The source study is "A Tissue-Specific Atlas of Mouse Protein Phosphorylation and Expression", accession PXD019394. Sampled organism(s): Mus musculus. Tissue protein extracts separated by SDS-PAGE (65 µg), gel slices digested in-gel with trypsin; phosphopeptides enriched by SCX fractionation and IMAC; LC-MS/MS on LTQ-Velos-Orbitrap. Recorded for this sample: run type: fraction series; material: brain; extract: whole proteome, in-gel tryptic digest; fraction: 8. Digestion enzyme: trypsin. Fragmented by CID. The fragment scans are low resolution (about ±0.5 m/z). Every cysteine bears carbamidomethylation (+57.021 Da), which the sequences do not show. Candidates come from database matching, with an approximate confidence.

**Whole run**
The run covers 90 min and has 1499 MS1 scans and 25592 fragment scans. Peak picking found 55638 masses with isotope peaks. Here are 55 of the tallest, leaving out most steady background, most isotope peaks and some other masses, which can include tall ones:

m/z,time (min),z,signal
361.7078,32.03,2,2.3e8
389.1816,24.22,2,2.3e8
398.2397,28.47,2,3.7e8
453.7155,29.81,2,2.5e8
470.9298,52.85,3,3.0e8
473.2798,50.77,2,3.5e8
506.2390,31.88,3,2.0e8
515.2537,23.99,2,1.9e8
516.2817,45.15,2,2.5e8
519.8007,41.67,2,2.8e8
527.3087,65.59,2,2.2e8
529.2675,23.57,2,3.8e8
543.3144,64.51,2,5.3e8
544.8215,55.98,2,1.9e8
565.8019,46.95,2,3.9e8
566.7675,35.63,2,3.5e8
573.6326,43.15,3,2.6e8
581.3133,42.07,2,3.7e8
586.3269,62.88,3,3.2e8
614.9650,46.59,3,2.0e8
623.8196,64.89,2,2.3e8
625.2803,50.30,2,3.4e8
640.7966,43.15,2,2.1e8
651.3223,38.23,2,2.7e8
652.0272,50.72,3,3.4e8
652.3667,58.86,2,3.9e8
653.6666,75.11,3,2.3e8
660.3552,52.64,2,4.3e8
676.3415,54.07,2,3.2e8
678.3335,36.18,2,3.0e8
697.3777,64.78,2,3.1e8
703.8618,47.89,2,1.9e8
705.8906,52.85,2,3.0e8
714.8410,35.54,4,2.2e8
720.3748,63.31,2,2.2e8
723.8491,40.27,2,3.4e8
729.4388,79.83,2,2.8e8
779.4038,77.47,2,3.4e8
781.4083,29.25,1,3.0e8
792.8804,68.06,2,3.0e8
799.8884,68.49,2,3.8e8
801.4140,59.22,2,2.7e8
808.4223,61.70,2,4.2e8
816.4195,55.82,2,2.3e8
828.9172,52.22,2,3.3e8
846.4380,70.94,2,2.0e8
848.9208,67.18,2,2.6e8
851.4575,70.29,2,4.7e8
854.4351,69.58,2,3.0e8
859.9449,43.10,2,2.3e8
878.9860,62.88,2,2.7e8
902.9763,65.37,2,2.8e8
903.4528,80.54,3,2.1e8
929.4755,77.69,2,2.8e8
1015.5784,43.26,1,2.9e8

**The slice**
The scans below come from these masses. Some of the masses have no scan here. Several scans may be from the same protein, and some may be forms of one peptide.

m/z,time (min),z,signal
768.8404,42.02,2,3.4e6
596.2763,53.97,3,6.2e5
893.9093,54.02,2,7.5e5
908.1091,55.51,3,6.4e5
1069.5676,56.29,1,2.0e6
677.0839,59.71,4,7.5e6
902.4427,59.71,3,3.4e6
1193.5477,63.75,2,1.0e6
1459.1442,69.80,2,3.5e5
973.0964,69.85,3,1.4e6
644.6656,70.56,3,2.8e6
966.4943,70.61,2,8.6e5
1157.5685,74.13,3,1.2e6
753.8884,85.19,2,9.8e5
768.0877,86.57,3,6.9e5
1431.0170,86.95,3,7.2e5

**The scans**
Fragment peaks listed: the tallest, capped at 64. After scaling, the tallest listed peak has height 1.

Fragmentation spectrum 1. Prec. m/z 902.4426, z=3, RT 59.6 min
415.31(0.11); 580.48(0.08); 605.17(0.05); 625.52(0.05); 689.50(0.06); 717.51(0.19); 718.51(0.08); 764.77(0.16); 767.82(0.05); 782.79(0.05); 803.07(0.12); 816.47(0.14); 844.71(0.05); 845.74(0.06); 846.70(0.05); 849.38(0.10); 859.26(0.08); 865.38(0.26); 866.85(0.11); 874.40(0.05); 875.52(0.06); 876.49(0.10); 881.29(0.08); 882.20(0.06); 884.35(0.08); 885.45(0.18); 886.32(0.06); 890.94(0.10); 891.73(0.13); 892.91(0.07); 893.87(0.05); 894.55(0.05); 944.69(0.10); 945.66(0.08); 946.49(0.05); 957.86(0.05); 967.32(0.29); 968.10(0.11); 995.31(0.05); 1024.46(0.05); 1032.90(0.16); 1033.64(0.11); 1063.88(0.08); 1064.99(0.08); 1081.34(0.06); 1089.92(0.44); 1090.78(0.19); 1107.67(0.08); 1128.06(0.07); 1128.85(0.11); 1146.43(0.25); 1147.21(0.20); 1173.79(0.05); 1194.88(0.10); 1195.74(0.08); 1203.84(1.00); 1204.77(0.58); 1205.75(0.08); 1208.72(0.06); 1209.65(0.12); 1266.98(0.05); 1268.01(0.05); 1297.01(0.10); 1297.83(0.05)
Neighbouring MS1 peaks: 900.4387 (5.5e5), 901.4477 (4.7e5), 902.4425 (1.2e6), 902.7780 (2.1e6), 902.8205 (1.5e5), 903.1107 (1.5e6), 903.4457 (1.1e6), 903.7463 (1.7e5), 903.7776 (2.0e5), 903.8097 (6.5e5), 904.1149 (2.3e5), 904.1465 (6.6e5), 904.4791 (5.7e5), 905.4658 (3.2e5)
Annotation:
580.48 → y4
717.51 → y5
816.47 → y6
944.69 → y7
1107.67 → y8
1208.72 → y9
767.82 → y12++
845.74 → y13++
967.32 → y15++
1032.90 → y16++
1089.92 → y17++
1146.43 → y18++
764.77 → y18+++
1203.84 → y19++
803.07 → y19+++
1297.01 → y20++
415.31 → b3
995.31 → b16++
1063.88 → b17++
1128.06 → b18++
1209.65 → b19++
1194.88 → y19-H2O++
885.45 → b7-NH3
718.51 → y5 13C
886.32 → b7-NH3 13C
Interpretation: IWDLNMENRPVETYQVHEYLR
Confidence: 99%
Not ruled out: none
Protein: Serine/threonine-protein phosphatase 2A 55 kDa regulatory subunit B alpha isoform (Ppp2r2a, Q6P1F6)

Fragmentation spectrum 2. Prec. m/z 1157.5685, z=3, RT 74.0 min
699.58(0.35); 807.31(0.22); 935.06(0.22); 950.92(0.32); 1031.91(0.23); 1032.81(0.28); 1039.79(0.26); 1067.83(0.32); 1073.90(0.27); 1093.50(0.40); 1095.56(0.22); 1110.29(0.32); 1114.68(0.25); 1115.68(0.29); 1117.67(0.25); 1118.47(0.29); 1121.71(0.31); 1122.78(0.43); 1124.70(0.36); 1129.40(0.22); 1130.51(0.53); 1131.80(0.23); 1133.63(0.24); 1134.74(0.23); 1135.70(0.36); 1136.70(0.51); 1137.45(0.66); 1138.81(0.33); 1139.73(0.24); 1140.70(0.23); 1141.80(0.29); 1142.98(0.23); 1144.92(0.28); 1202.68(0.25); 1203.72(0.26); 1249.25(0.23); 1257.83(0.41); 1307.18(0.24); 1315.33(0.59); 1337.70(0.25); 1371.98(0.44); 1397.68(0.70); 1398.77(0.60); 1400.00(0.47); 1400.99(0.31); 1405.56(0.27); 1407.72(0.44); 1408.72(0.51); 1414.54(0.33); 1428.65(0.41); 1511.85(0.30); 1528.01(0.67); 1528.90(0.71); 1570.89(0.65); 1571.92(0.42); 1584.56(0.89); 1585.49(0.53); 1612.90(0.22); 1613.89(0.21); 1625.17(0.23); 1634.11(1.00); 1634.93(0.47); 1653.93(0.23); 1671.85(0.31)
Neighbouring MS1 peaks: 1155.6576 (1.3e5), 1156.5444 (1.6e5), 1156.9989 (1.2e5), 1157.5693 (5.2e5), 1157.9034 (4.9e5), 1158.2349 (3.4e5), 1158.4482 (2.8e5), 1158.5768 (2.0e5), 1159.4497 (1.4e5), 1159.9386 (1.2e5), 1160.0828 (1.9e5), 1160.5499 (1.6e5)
Annotation:
1039.79 → y9
1397.68 → y12
699.58 → y12++
807.31 → y14++
950.92 → y16++
1032.81 → y17++
1371.98 → y23++
1428.65 → y24++
1138.81 → y29+++
1093.50 → b10
1407.72 → b13
1570.89 → b14
1671.85 → b15
1136.70 → b20++
1414.54 → b24++
1528.01 → b26++
1584.56 → b27++
1634.11 → b28++
1249.25 → y21-H2O++
1405.56 → b24-H2O++
1625.17 → b28-H2O++
1653.93 → b29-H2O++ or b15-H2O
1398.77 → y12 13C
1571.92 → b14 13C
Interpretation: GTITLELLDHNEAYTWTN[Deamidated]PTCCVHNIIVGK
Confidence: 45%
Not ruled out: GTITLELLDHN[Deamidated]EAYTWTNPTCCVHNIIVGK, probability 25%; GTITLELLDHNEAYTWTNPTCCVHNIIVGK picked at isotope +1, probability 10%
The 1 Da shift has two readings: isotope or deamidation.
Protein: Oxysterol-binding protein-related protein 1 (Osbpl1a, Q91XL9)

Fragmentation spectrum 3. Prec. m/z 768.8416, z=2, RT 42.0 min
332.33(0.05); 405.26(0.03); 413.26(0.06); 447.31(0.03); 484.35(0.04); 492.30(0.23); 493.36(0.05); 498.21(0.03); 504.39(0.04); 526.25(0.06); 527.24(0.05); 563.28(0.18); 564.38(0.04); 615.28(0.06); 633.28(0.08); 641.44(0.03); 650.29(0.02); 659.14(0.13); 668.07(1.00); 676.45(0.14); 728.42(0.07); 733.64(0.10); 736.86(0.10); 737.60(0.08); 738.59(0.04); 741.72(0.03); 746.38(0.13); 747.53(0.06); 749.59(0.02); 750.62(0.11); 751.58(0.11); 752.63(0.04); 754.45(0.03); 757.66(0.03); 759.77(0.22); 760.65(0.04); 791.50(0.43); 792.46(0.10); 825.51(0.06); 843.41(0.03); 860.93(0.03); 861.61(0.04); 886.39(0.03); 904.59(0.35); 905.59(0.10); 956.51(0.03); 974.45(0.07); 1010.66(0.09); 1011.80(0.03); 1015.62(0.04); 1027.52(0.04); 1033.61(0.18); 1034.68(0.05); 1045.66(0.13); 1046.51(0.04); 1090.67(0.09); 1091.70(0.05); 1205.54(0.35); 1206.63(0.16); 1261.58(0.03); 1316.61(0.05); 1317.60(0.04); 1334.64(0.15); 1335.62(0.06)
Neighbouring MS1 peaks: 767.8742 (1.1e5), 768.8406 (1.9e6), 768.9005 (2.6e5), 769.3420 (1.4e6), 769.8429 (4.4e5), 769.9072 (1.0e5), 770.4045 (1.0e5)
Annotation:
405.26 → y3
492.30 → y4
563.28 → y5
676.45 → y6
791.50 → y7
904.59 → y8
1033.61 → y9
1090.67 → y10
1205.54 → y11
1334.64 → y12
668.07 → y12++
733.64 → y13++
332.33 → b3
447.31 → b4
504.39 → b5
633.28 → b6
746.38 → b7
974.45 → b9
1045.66 → b10
1261.58 → b12
1015.62 → y9-H2O
1316.61 → y12-H2O
615.28 → b6-H2O
728.42 → b7-H2O
843.41 → b8-H2O
956.51 → b9-H2O
1027.52 → b10-H2O
759.77 → precursor-H2O++
493.36 → y4 13C
564.38 → y5 13C
747.53 → b7 13C
792.46 → y7 13C
905.59 → y8 13C
1034.68 → y9 13C
1046.51 → b10 13C
1091.70 → y10 13C
1206.63 → y11 13C
1335.62 → y12 13C
Interpretation: AMEN[Deamidated]GEIDLASEEK
Confidence: 98%
Not ruled out: none
Protein: Oxysterol-binding protein-related protein 1 (Osbpl1a, Q91XL9)

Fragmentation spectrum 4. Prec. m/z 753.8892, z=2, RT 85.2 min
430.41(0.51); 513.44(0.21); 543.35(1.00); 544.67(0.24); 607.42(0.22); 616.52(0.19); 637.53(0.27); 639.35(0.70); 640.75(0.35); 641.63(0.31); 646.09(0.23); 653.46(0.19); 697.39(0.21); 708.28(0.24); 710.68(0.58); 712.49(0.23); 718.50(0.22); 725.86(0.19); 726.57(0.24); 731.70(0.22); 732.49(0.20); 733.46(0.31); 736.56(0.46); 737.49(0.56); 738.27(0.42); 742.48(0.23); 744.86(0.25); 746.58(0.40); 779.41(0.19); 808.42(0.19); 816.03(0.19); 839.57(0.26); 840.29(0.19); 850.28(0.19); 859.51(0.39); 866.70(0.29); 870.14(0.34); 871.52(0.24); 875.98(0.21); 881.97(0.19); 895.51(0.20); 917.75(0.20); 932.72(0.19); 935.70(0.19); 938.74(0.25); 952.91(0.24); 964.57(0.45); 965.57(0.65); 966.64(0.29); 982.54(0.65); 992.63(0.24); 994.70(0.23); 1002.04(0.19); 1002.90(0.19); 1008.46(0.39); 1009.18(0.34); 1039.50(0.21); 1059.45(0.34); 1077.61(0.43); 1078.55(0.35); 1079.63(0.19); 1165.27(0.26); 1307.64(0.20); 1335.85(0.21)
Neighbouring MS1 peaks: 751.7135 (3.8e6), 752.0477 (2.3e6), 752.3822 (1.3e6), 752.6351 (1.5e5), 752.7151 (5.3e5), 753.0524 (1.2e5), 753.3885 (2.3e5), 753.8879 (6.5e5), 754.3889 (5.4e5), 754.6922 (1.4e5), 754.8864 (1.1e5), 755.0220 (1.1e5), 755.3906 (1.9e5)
Annotation: nothing assigned
Interpretation: no reliable match

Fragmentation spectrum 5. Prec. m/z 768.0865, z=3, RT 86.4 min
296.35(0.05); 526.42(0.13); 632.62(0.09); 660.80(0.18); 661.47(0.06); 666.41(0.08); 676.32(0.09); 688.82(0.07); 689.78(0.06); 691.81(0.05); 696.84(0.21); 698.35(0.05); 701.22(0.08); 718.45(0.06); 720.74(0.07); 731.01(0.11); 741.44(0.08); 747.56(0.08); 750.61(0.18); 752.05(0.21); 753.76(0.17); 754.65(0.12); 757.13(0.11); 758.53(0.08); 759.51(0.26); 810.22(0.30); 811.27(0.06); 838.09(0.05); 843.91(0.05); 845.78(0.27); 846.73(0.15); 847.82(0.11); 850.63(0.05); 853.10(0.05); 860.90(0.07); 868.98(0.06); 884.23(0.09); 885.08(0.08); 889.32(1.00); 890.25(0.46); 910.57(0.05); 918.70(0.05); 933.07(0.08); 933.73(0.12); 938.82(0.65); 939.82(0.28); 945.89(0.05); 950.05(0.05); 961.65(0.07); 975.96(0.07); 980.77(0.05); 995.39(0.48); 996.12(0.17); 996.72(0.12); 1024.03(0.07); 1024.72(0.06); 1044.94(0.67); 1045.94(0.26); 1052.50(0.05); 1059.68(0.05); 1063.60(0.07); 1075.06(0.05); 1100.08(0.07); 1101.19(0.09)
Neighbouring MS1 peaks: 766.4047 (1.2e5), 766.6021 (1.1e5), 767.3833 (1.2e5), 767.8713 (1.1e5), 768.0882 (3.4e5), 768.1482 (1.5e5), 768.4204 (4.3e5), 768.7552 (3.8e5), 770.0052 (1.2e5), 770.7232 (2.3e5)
Annotation:
632.62 → y10++
688.82 → y11++
753.76 → y12++
810.22 → y13++
845.78 → y14++
889.32 → y15++
938.82 → y16++
995.39 → y17++
1044.94 → y18++
696.84 → y18+++
526.42 → b5
996.12 → b18++
666.41 → b7-H2O
Interpretation: LTVLVSALEIYDSCSLLLHR
Confidence: 99%
Not ruled out: none
Protein: Synaptosomal-associated protein 47 (Snap47, Q8R570)

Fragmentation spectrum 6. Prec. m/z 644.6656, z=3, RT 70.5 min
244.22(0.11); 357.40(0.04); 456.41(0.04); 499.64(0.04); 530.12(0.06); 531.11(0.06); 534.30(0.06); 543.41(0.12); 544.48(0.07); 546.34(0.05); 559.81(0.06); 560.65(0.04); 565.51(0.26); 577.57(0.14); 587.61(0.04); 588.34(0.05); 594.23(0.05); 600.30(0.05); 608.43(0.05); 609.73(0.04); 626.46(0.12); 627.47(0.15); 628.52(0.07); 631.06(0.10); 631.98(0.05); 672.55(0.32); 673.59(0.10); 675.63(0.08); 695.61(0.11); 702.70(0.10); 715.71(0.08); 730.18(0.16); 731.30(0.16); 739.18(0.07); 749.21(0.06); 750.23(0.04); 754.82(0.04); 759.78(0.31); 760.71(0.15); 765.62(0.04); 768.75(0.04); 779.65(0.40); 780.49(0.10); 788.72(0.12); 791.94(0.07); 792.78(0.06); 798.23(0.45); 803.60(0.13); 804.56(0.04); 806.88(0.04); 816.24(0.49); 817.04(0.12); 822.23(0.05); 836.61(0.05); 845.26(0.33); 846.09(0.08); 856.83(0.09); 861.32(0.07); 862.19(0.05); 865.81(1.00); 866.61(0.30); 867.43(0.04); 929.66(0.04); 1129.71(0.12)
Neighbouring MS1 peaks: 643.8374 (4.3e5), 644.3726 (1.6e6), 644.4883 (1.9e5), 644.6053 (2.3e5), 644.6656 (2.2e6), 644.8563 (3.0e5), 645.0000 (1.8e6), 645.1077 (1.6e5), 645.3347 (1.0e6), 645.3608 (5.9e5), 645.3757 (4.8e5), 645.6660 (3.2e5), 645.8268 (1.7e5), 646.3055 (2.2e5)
Annotation:
244.22 → y2
357.40 → y3
456.41 → y4
543.41 → y5
672.55 → y6
803.60 → y7
531.11 → y9++
588.34 → y10++
702.70 → y12++
759.78 → y13++
816.24 → y14++
865.81 → y15++
577.57 → y15+++
1129.71 → b10
565.51 → b10++
631.06 → b11++
695.61 → b12++
739.18 → b13++
788.72 → b14++
845.26 → b15++
730.18 → b13-H2O++
779.65 → b14-H2O++
673.59 → y6 13C
804.56 → y7 13C
Interpretation: AMVLNEVDKEMESVIPK
Confidence: 99%
Not ruled out: none
Protein: Oxysterol-binding protein-related protein 1 (Osbpl1a, Q91XL9)

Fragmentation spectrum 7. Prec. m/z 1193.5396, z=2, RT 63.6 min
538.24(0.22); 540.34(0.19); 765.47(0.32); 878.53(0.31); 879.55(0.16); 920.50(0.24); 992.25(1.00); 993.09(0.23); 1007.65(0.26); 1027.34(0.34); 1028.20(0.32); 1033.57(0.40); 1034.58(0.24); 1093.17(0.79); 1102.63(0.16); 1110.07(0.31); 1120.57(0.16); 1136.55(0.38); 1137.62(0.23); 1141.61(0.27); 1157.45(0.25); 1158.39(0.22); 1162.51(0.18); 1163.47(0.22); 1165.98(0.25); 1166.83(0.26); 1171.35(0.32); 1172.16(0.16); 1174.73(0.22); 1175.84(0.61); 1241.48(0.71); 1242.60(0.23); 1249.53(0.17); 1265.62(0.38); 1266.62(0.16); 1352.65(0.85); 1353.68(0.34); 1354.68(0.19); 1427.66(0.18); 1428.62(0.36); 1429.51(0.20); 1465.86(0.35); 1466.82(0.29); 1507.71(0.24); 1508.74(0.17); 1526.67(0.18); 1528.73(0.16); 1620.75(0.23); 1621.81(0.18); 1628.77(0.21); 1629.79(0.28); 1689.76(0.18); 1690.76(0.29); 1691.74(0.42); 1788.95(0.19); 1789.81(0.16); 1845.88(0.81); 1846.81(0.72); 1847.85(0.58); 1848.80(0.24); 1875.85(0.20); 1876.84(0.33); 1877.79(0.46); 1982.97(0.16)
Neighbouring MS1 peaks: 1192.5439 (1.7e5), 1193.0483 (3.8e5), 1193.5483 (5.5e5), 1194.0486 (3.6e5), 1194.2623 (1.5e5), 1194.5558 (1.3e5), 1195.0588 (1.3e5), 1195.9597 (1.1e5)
Annotation:
538.24 → y4
765.47 → y6
878.53 → y7
1007.65 → y8
1136.55 → y9
1265.62 → y10
1352.65 → y11
1465.86 → y12
1628.77 → y13
1788.95 → y14
1845.88 → y15
1982.97 → y16
992.25 → y16++
1027.34 → y17++
1093.17 → y18++
540.34 → b5
920.50 → b8
1033.57 → b9
1120.57 → b10
1249.53 → b11
1507.71 → b13
1620.75 → b14
1102.63 → b10-H2O
879.55 → y7 13C
1034.58 → b9 13C
1137.62 → y9 13C
1266.62 → y10 13C
1353.68 → y11 13C
1466.82 → y12 13C
1508.74 → b13 13C
1621.81 → b14 13C
1789.81 → y14 13C
1846.81 → y15 13C
Interpretation: TVMAHGCYLSEEELNIFSER picked at isotope +1
Confidence: 90%
Not ruled out: none
Protein: Guanine deaminase (Gda, Q9R111)

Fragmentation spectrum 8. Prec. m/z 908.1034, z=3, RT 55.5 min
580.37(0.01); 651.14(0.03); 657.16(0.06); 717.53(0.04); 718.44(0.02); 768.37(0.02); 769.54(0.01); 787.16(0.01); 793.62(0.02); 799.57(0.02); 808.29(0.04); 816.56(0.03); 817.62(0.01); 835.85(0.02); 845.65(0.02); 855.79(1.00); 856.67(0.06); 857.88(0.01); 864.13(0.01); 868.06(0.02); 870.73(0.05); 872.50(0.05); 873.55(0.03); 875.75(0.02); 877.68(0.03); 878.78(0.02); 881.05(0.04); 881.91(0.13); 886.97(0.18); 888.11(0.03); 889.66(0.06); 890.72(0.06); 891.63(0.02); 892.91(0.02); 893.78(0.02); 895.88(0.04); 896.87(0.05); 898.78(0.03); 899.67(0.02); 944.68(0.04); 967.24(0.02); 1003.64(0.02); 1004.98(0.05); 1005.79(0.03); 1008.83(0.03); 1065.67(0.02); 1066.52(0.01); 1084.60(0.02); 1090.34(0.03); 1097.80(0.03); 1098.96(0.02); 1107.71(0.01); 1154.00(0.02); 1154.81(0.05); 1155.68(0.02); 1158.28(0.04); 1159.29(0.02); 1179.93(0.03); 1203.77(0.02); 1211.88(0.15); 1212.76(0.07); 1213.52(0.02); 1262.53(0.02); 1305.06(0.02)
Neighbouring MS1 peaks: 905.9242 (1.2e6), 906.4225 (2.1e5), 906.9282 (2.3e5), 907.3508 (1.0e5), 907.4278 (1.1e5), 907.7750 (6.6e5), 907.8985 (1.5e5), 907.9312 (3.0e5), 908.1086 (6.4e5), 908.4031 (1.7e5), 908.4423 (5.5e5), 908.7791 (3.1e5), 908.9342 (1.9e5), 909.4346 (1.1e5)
Against scan 1, this peptide measures about 16.98 Da heavier. Recurring here: scan 1's y5, y6 and y13++. Moved by the same mass, divided by the ion's charge: that scan's y19++ to 1211.88.
Annotation:
717.53 → y5
816.56 → y6
845.65 → y13++
1211.88 → y19++
718.44 → y5 13C
817.62 → y6 13C
Interpretation: IWDLNM[Oxidation]EN[Deamidated]RPVETYQVHEYLR
Confidence: 50%
Not ruled out: IWDLN[Deamidated]M[Oxidation]ENRPVETYQVHEYLR, probability 35%
The doubt is over which residue is modified.
Protein: Serine/threonine-protein phosphatase 2A 55 kDa regulatory subunit B alpha isoform (Ppp2r2a, Q6P1F6)

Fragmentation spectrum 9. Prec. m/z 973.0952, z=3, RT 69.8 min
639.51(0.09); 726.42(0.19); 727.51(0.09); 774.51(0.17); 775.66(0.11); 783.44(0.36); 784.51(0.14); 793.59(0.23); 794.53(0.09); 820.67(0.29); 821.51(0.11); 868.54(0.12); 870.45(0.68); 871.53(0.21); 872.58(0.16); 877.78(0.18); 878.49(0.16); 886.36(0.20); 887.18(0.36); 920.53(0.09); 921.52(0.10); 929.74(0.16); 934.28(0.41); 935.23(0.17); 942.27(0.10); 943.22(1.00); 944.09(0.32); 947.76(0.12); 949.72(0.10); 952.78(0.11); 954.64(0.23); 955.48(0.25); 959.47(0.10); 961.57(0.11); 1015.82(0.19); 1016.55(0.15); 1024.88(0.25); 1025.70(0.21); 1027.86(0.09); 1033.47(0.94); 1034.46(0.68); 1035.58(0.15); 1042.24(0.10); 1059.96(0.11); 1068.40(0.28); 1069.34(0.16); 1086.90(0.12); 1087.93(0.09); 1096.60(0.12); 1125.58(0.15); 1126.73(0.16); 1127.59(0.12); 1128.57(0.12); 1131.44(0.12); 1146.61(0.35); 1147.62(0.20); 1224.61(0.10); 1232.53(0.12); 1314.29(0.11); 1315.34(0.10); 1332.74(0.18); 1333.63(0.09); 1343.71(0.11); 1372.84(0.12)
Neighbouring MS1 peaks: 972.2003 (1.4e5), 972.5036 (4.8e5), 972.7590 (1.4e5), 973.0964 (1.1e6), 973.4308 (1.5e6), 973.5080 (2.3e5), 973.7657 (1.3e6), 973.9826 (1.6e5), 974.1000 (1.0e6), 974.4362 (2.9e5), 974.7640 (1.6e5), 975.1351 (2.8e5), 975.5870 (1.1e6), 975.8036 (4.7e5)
Annotation:
639.51 → y4
726.42 → y5
783.44 → y6
870.45 → y7
1033.47 → y8
1146.61 → y9
1332.74 → y10
793.59 → b14++
943.22 → b16++
1096.60 → b19++
1128.57 → y9-H2O
727.51 → y5 13C
784.51 → y6 13C
871.53 → y7 13C
1034.46 → y8 13C
1147.62 → y9 13C
1333.63 → y10 13C
Interpretation: WFHQGPNPYSGAQDWIYSGSYWDR
Confidence: 90%
Not ruled out: none
Protein: Oxysterol-binding protein-related protein 1 (Osbpl1a, Q91XL9)

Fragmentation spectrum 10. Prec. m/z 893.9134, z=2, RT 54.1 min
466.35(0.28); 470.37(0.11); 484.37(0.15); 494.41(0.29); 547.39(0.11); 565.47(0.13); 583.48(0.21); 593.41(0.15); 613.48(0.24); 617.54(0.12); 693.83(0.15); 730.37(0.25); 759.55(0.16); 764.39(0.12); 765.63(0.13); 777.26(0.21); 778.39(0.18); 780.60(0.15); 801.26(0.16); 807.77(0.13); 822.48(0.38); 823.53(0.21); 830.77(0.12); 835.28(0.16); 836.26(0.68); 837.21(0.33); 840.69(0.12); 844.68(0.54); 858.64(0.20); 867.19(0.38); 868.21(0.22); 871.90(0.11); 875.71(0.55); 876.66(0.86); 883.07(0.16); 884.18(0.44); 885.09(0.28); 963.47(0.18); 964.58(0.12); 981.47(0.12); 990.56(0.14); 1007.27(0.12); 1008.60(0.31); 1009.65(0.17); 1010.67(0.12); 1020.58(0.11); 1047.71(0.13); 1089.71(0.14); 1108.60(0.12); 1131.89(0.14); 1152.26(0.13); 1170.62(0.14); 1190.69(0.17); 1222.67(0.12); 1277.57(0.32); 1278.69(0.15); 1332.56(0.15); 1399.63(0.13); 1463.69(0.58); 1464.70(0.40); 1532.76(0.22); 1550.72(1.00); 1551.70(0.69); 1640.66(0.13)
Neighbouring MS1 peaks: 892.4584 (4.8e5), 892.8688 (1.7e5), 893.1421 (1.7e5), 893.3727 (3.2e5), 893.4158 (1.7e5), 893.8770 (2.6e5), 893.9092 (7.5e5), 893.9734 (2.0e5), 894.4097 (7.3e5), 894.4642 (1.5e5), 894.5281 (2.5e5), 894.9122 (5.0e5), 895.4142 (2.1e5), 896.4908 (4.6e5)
Annotation:
617.54 → y5
780.60 → y6
1190.69 → y9
1277.57 → y10
1463.69 → y11
1550.72 → y12
844.68 → y13++
1007.27 → b8
1170.62 → b9
1640.66 → b13
1532.76 → y12-H2O
1278.69 → y10 13C
1464.70 → y11 13C
1551.70 → y12 13C
Interpretation: VHSWSCSYYLDLEK
Confidence: 99%
Not ruled out: none
Protein: Synaptosomal-associated protein 47 (Snap47, Q8R570)

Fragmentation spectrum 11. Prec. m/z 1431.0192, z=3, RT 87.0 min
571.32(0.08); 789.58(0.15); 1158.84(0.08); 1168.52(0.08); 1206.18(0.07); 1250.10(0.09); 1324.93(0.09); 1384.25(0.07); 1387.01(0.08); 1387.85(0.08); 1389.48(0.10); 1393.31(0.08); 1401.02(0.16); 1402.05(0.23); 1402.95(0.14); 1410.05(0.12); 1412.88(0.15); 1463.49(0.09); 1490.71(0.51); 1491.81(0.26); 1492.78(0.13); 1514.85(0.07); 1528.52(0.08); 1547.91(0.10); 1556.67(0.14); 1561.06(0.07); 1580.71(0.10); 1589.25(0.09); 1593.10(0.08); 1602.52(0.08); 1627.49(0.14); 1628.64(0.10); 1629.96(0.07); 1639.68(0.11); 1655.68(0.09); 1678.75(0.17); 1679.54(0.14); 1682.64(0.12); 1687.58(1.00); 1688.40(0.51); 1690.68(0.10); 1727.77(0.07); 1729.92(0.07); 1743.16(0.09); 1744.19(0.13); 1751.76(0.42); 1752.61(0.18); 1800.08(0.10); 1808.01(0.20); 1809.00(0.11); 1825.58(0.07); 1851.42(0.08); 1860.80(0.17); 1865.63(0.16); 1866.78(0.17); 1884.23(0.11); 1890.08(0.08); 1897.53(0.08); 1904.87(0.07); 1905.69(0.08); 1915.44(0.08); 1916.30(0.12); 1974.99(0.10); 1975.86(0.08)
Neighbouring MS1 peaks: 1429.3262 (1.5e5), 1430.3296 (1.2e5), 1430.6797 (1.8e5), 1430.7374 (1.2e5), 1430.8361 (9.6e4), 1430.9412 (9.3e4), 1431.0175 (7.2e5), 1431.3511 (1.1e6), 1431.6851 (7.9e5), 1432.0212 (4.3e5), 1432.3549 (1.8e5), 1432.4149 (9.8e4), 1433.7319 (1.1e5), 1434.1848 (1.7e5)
Annotation:
571.32 → y5
1904.87 → y16
1639.68 → y29++
1751.76 → y31++
1168.52 → y31+++
1206.18 → y32+++
1915.44 → y34++
1402.05 → y37+++
789.58 → b7
1158.84 → b21++
1401.02 → b25++
1629.96 → b29++
1860.80 → b33++
1250.10 → b23-NH3++ or b23-H2O++
1687.58 → b30++ or y30++
1905.69 → y16 13C
Interpretation: SFNIVDIKPANMEELTEVITAAEFHPNSCN[Deamidated]TFVYSSSK
Confidence: 25%
Not ruled out: SFNIVDIKPAN[Deamidated]MEELTEVITAAEFHPNSCNTFVYSSSK, probability 20%; SFNIVDIKPANMEELTEVITAAEFHPN[Deamidated]SCNTFVYSSSK, probability 15%; SFNIVDIKPANMEELTEVITAAEFHPNSCNTFVYSSSK picked at isotope +1, probability 5%
Protein: Serine/threonine-protein phosphatase 2A 55 kDa regulatory subunit B alpha isoform (Ppp2r2a, Q6P1F6), if the peptide is right

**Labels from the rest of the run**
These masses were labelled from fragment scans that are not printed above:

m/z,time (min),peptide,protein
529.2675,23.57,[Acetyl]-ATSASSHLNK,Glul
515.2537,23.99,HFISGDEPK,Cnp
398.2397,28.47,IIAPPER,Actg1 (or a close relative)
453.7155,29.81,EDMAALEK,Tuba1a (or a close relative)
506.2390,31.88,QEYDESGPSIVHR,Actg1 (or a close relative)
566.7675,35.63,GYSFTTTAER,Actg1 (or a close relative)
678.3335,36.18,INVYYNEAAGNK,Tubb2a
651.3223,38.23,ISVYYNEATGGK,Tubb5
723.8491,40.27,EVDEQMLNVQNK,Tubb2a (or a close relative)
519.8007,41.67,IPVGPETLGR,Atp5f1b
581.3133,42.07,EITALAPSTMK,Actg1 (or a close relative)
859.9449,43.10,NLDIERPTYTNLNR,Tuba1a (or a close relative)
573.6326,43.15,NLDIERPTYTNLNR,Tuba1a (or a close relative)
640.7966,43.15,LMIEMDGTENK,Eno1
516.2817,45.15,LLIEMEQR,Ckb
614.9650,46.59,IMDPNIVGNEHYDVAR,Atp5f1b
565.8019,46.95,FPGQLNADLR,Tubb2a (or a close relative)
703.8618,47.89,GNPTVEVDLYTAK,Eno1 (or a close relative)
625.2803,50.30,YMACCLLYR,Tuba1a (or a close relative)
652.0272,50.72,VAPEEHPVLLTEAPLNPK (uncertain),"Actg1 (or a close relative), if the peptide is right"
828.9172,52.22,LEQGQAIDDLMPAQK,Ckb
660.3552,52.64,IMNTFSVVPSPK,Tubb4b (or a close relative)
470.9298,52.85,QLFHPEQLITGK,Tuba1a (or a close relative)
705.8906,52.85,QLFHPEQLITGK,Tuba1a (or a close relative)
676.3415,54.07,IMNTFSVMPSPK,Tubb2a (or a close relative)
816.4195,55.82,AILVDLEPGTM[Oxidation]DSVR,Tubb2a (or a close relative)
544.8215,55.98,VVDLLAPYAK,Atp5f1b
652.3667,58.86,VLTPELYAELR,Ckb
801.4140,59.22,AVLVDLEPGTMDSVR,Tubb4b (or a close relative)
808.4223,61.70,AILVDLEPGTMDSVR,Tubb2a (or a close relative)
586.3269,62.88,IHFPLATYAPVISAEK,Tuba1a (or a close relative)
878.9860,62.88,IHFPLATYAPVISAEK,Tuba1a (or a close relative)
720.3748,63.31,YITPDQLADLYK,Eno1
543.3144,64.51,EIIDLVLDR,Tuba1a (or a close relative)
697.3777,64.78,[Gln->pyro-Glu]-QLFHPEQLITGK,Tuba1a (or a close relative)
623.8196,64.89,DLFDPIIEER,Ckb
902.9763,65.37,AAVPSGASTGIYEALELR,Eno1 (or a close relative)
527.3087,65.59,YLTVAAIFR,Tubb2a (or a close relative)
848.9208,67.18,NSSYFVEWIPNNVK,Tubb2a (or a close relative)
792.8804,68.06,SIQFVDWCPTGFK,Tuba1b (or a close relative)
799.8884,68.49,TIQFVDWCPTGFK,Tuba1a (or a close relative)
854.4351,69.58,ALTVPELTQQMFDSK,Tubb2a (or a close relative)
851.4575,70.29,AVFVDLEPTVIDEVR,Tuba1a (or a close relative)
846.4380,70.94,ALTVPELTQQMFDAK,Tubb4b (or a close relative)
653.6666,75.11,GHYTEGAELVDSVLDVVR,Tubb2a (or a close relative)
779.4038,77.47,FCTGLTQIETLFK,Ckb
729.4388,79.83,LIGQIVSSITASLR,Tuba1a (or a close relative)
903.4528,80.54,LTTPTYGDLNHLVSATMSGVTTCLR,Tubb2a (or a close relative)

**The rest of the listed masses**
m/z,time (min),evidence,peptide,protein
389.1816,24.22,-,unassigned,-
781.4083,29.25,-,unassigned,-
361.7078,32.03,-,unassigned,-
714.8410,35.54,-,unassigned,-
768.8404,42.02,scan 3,AMEN[Deamidated]GEIDLASEEK,Osbpl1a
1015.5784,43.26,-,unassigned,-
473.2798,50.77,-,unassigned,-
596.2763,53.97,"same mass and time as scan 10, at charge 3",VHSWSCSYYLDLEK,Snap47
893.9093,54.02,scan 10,VHSWSCSYYLDLEK,Snap47
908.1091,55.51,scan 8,IWDLNM[Oxidation]EN[Deamidated]RPVETYQVHEYLR (site uncertain),Ppp2r2a
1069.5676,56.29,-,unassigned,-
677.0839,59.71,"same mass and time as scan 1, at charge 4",IWDLNMENRPVETYQVHEYLR,Ppp2r2a
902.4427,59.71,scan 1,IWDLNMENRPVETYQVHEYLR,Ppp2r2a
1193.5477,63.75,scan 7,TVMAHGCYLSEEELNIFSER picked at isotope +1,Gda
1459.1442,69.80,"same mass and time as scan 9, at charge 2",WFHQGPNPYSGAQDWIYSGSYWDR,Osbpl1a
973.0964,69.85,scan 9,WFHQGPNPYSGAQDWIYSGSYWDR,Osbpl1a
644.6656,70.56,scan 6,AMVLNEVDKEMESVIPK,Osbpl1a
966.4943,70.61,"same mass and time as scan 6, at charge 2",AMVLNEVDKEMESVIPK,Osbpl1a
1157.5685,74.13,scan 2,GTITLELLDHNEAYTWTN[Deamidated]PTCCVHNIIVGK (uncertain),Osbpl1a
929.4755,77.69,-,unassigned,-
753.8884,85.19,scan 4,unassigned,-
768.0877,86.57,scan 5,LTVLVSALEIYDSCSLLLHR,Snap47
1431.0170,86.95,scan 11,SFNIVDIKPANMEELTEVITAAEFHPNSCN[Deamidated]TFVYSSSK (only a guess),"Ppp2r2a, if the peptide is right"

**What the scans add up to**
- Scans 2, 3, 6 and 9: 4 peptides of Oxysterol-binding protein-related protein 1 (Osbpl1a, Q91XL9). These scans cover residues 690-719, 853-869, 880-893 and 918-941 of its 950 residues.
- Scans 5 and 10: 2 peptides of Synaptosomal-associated protein 47 (Snap47, Q8R570). These scans cover residues 7-20 and 229-248 of its 413 residues.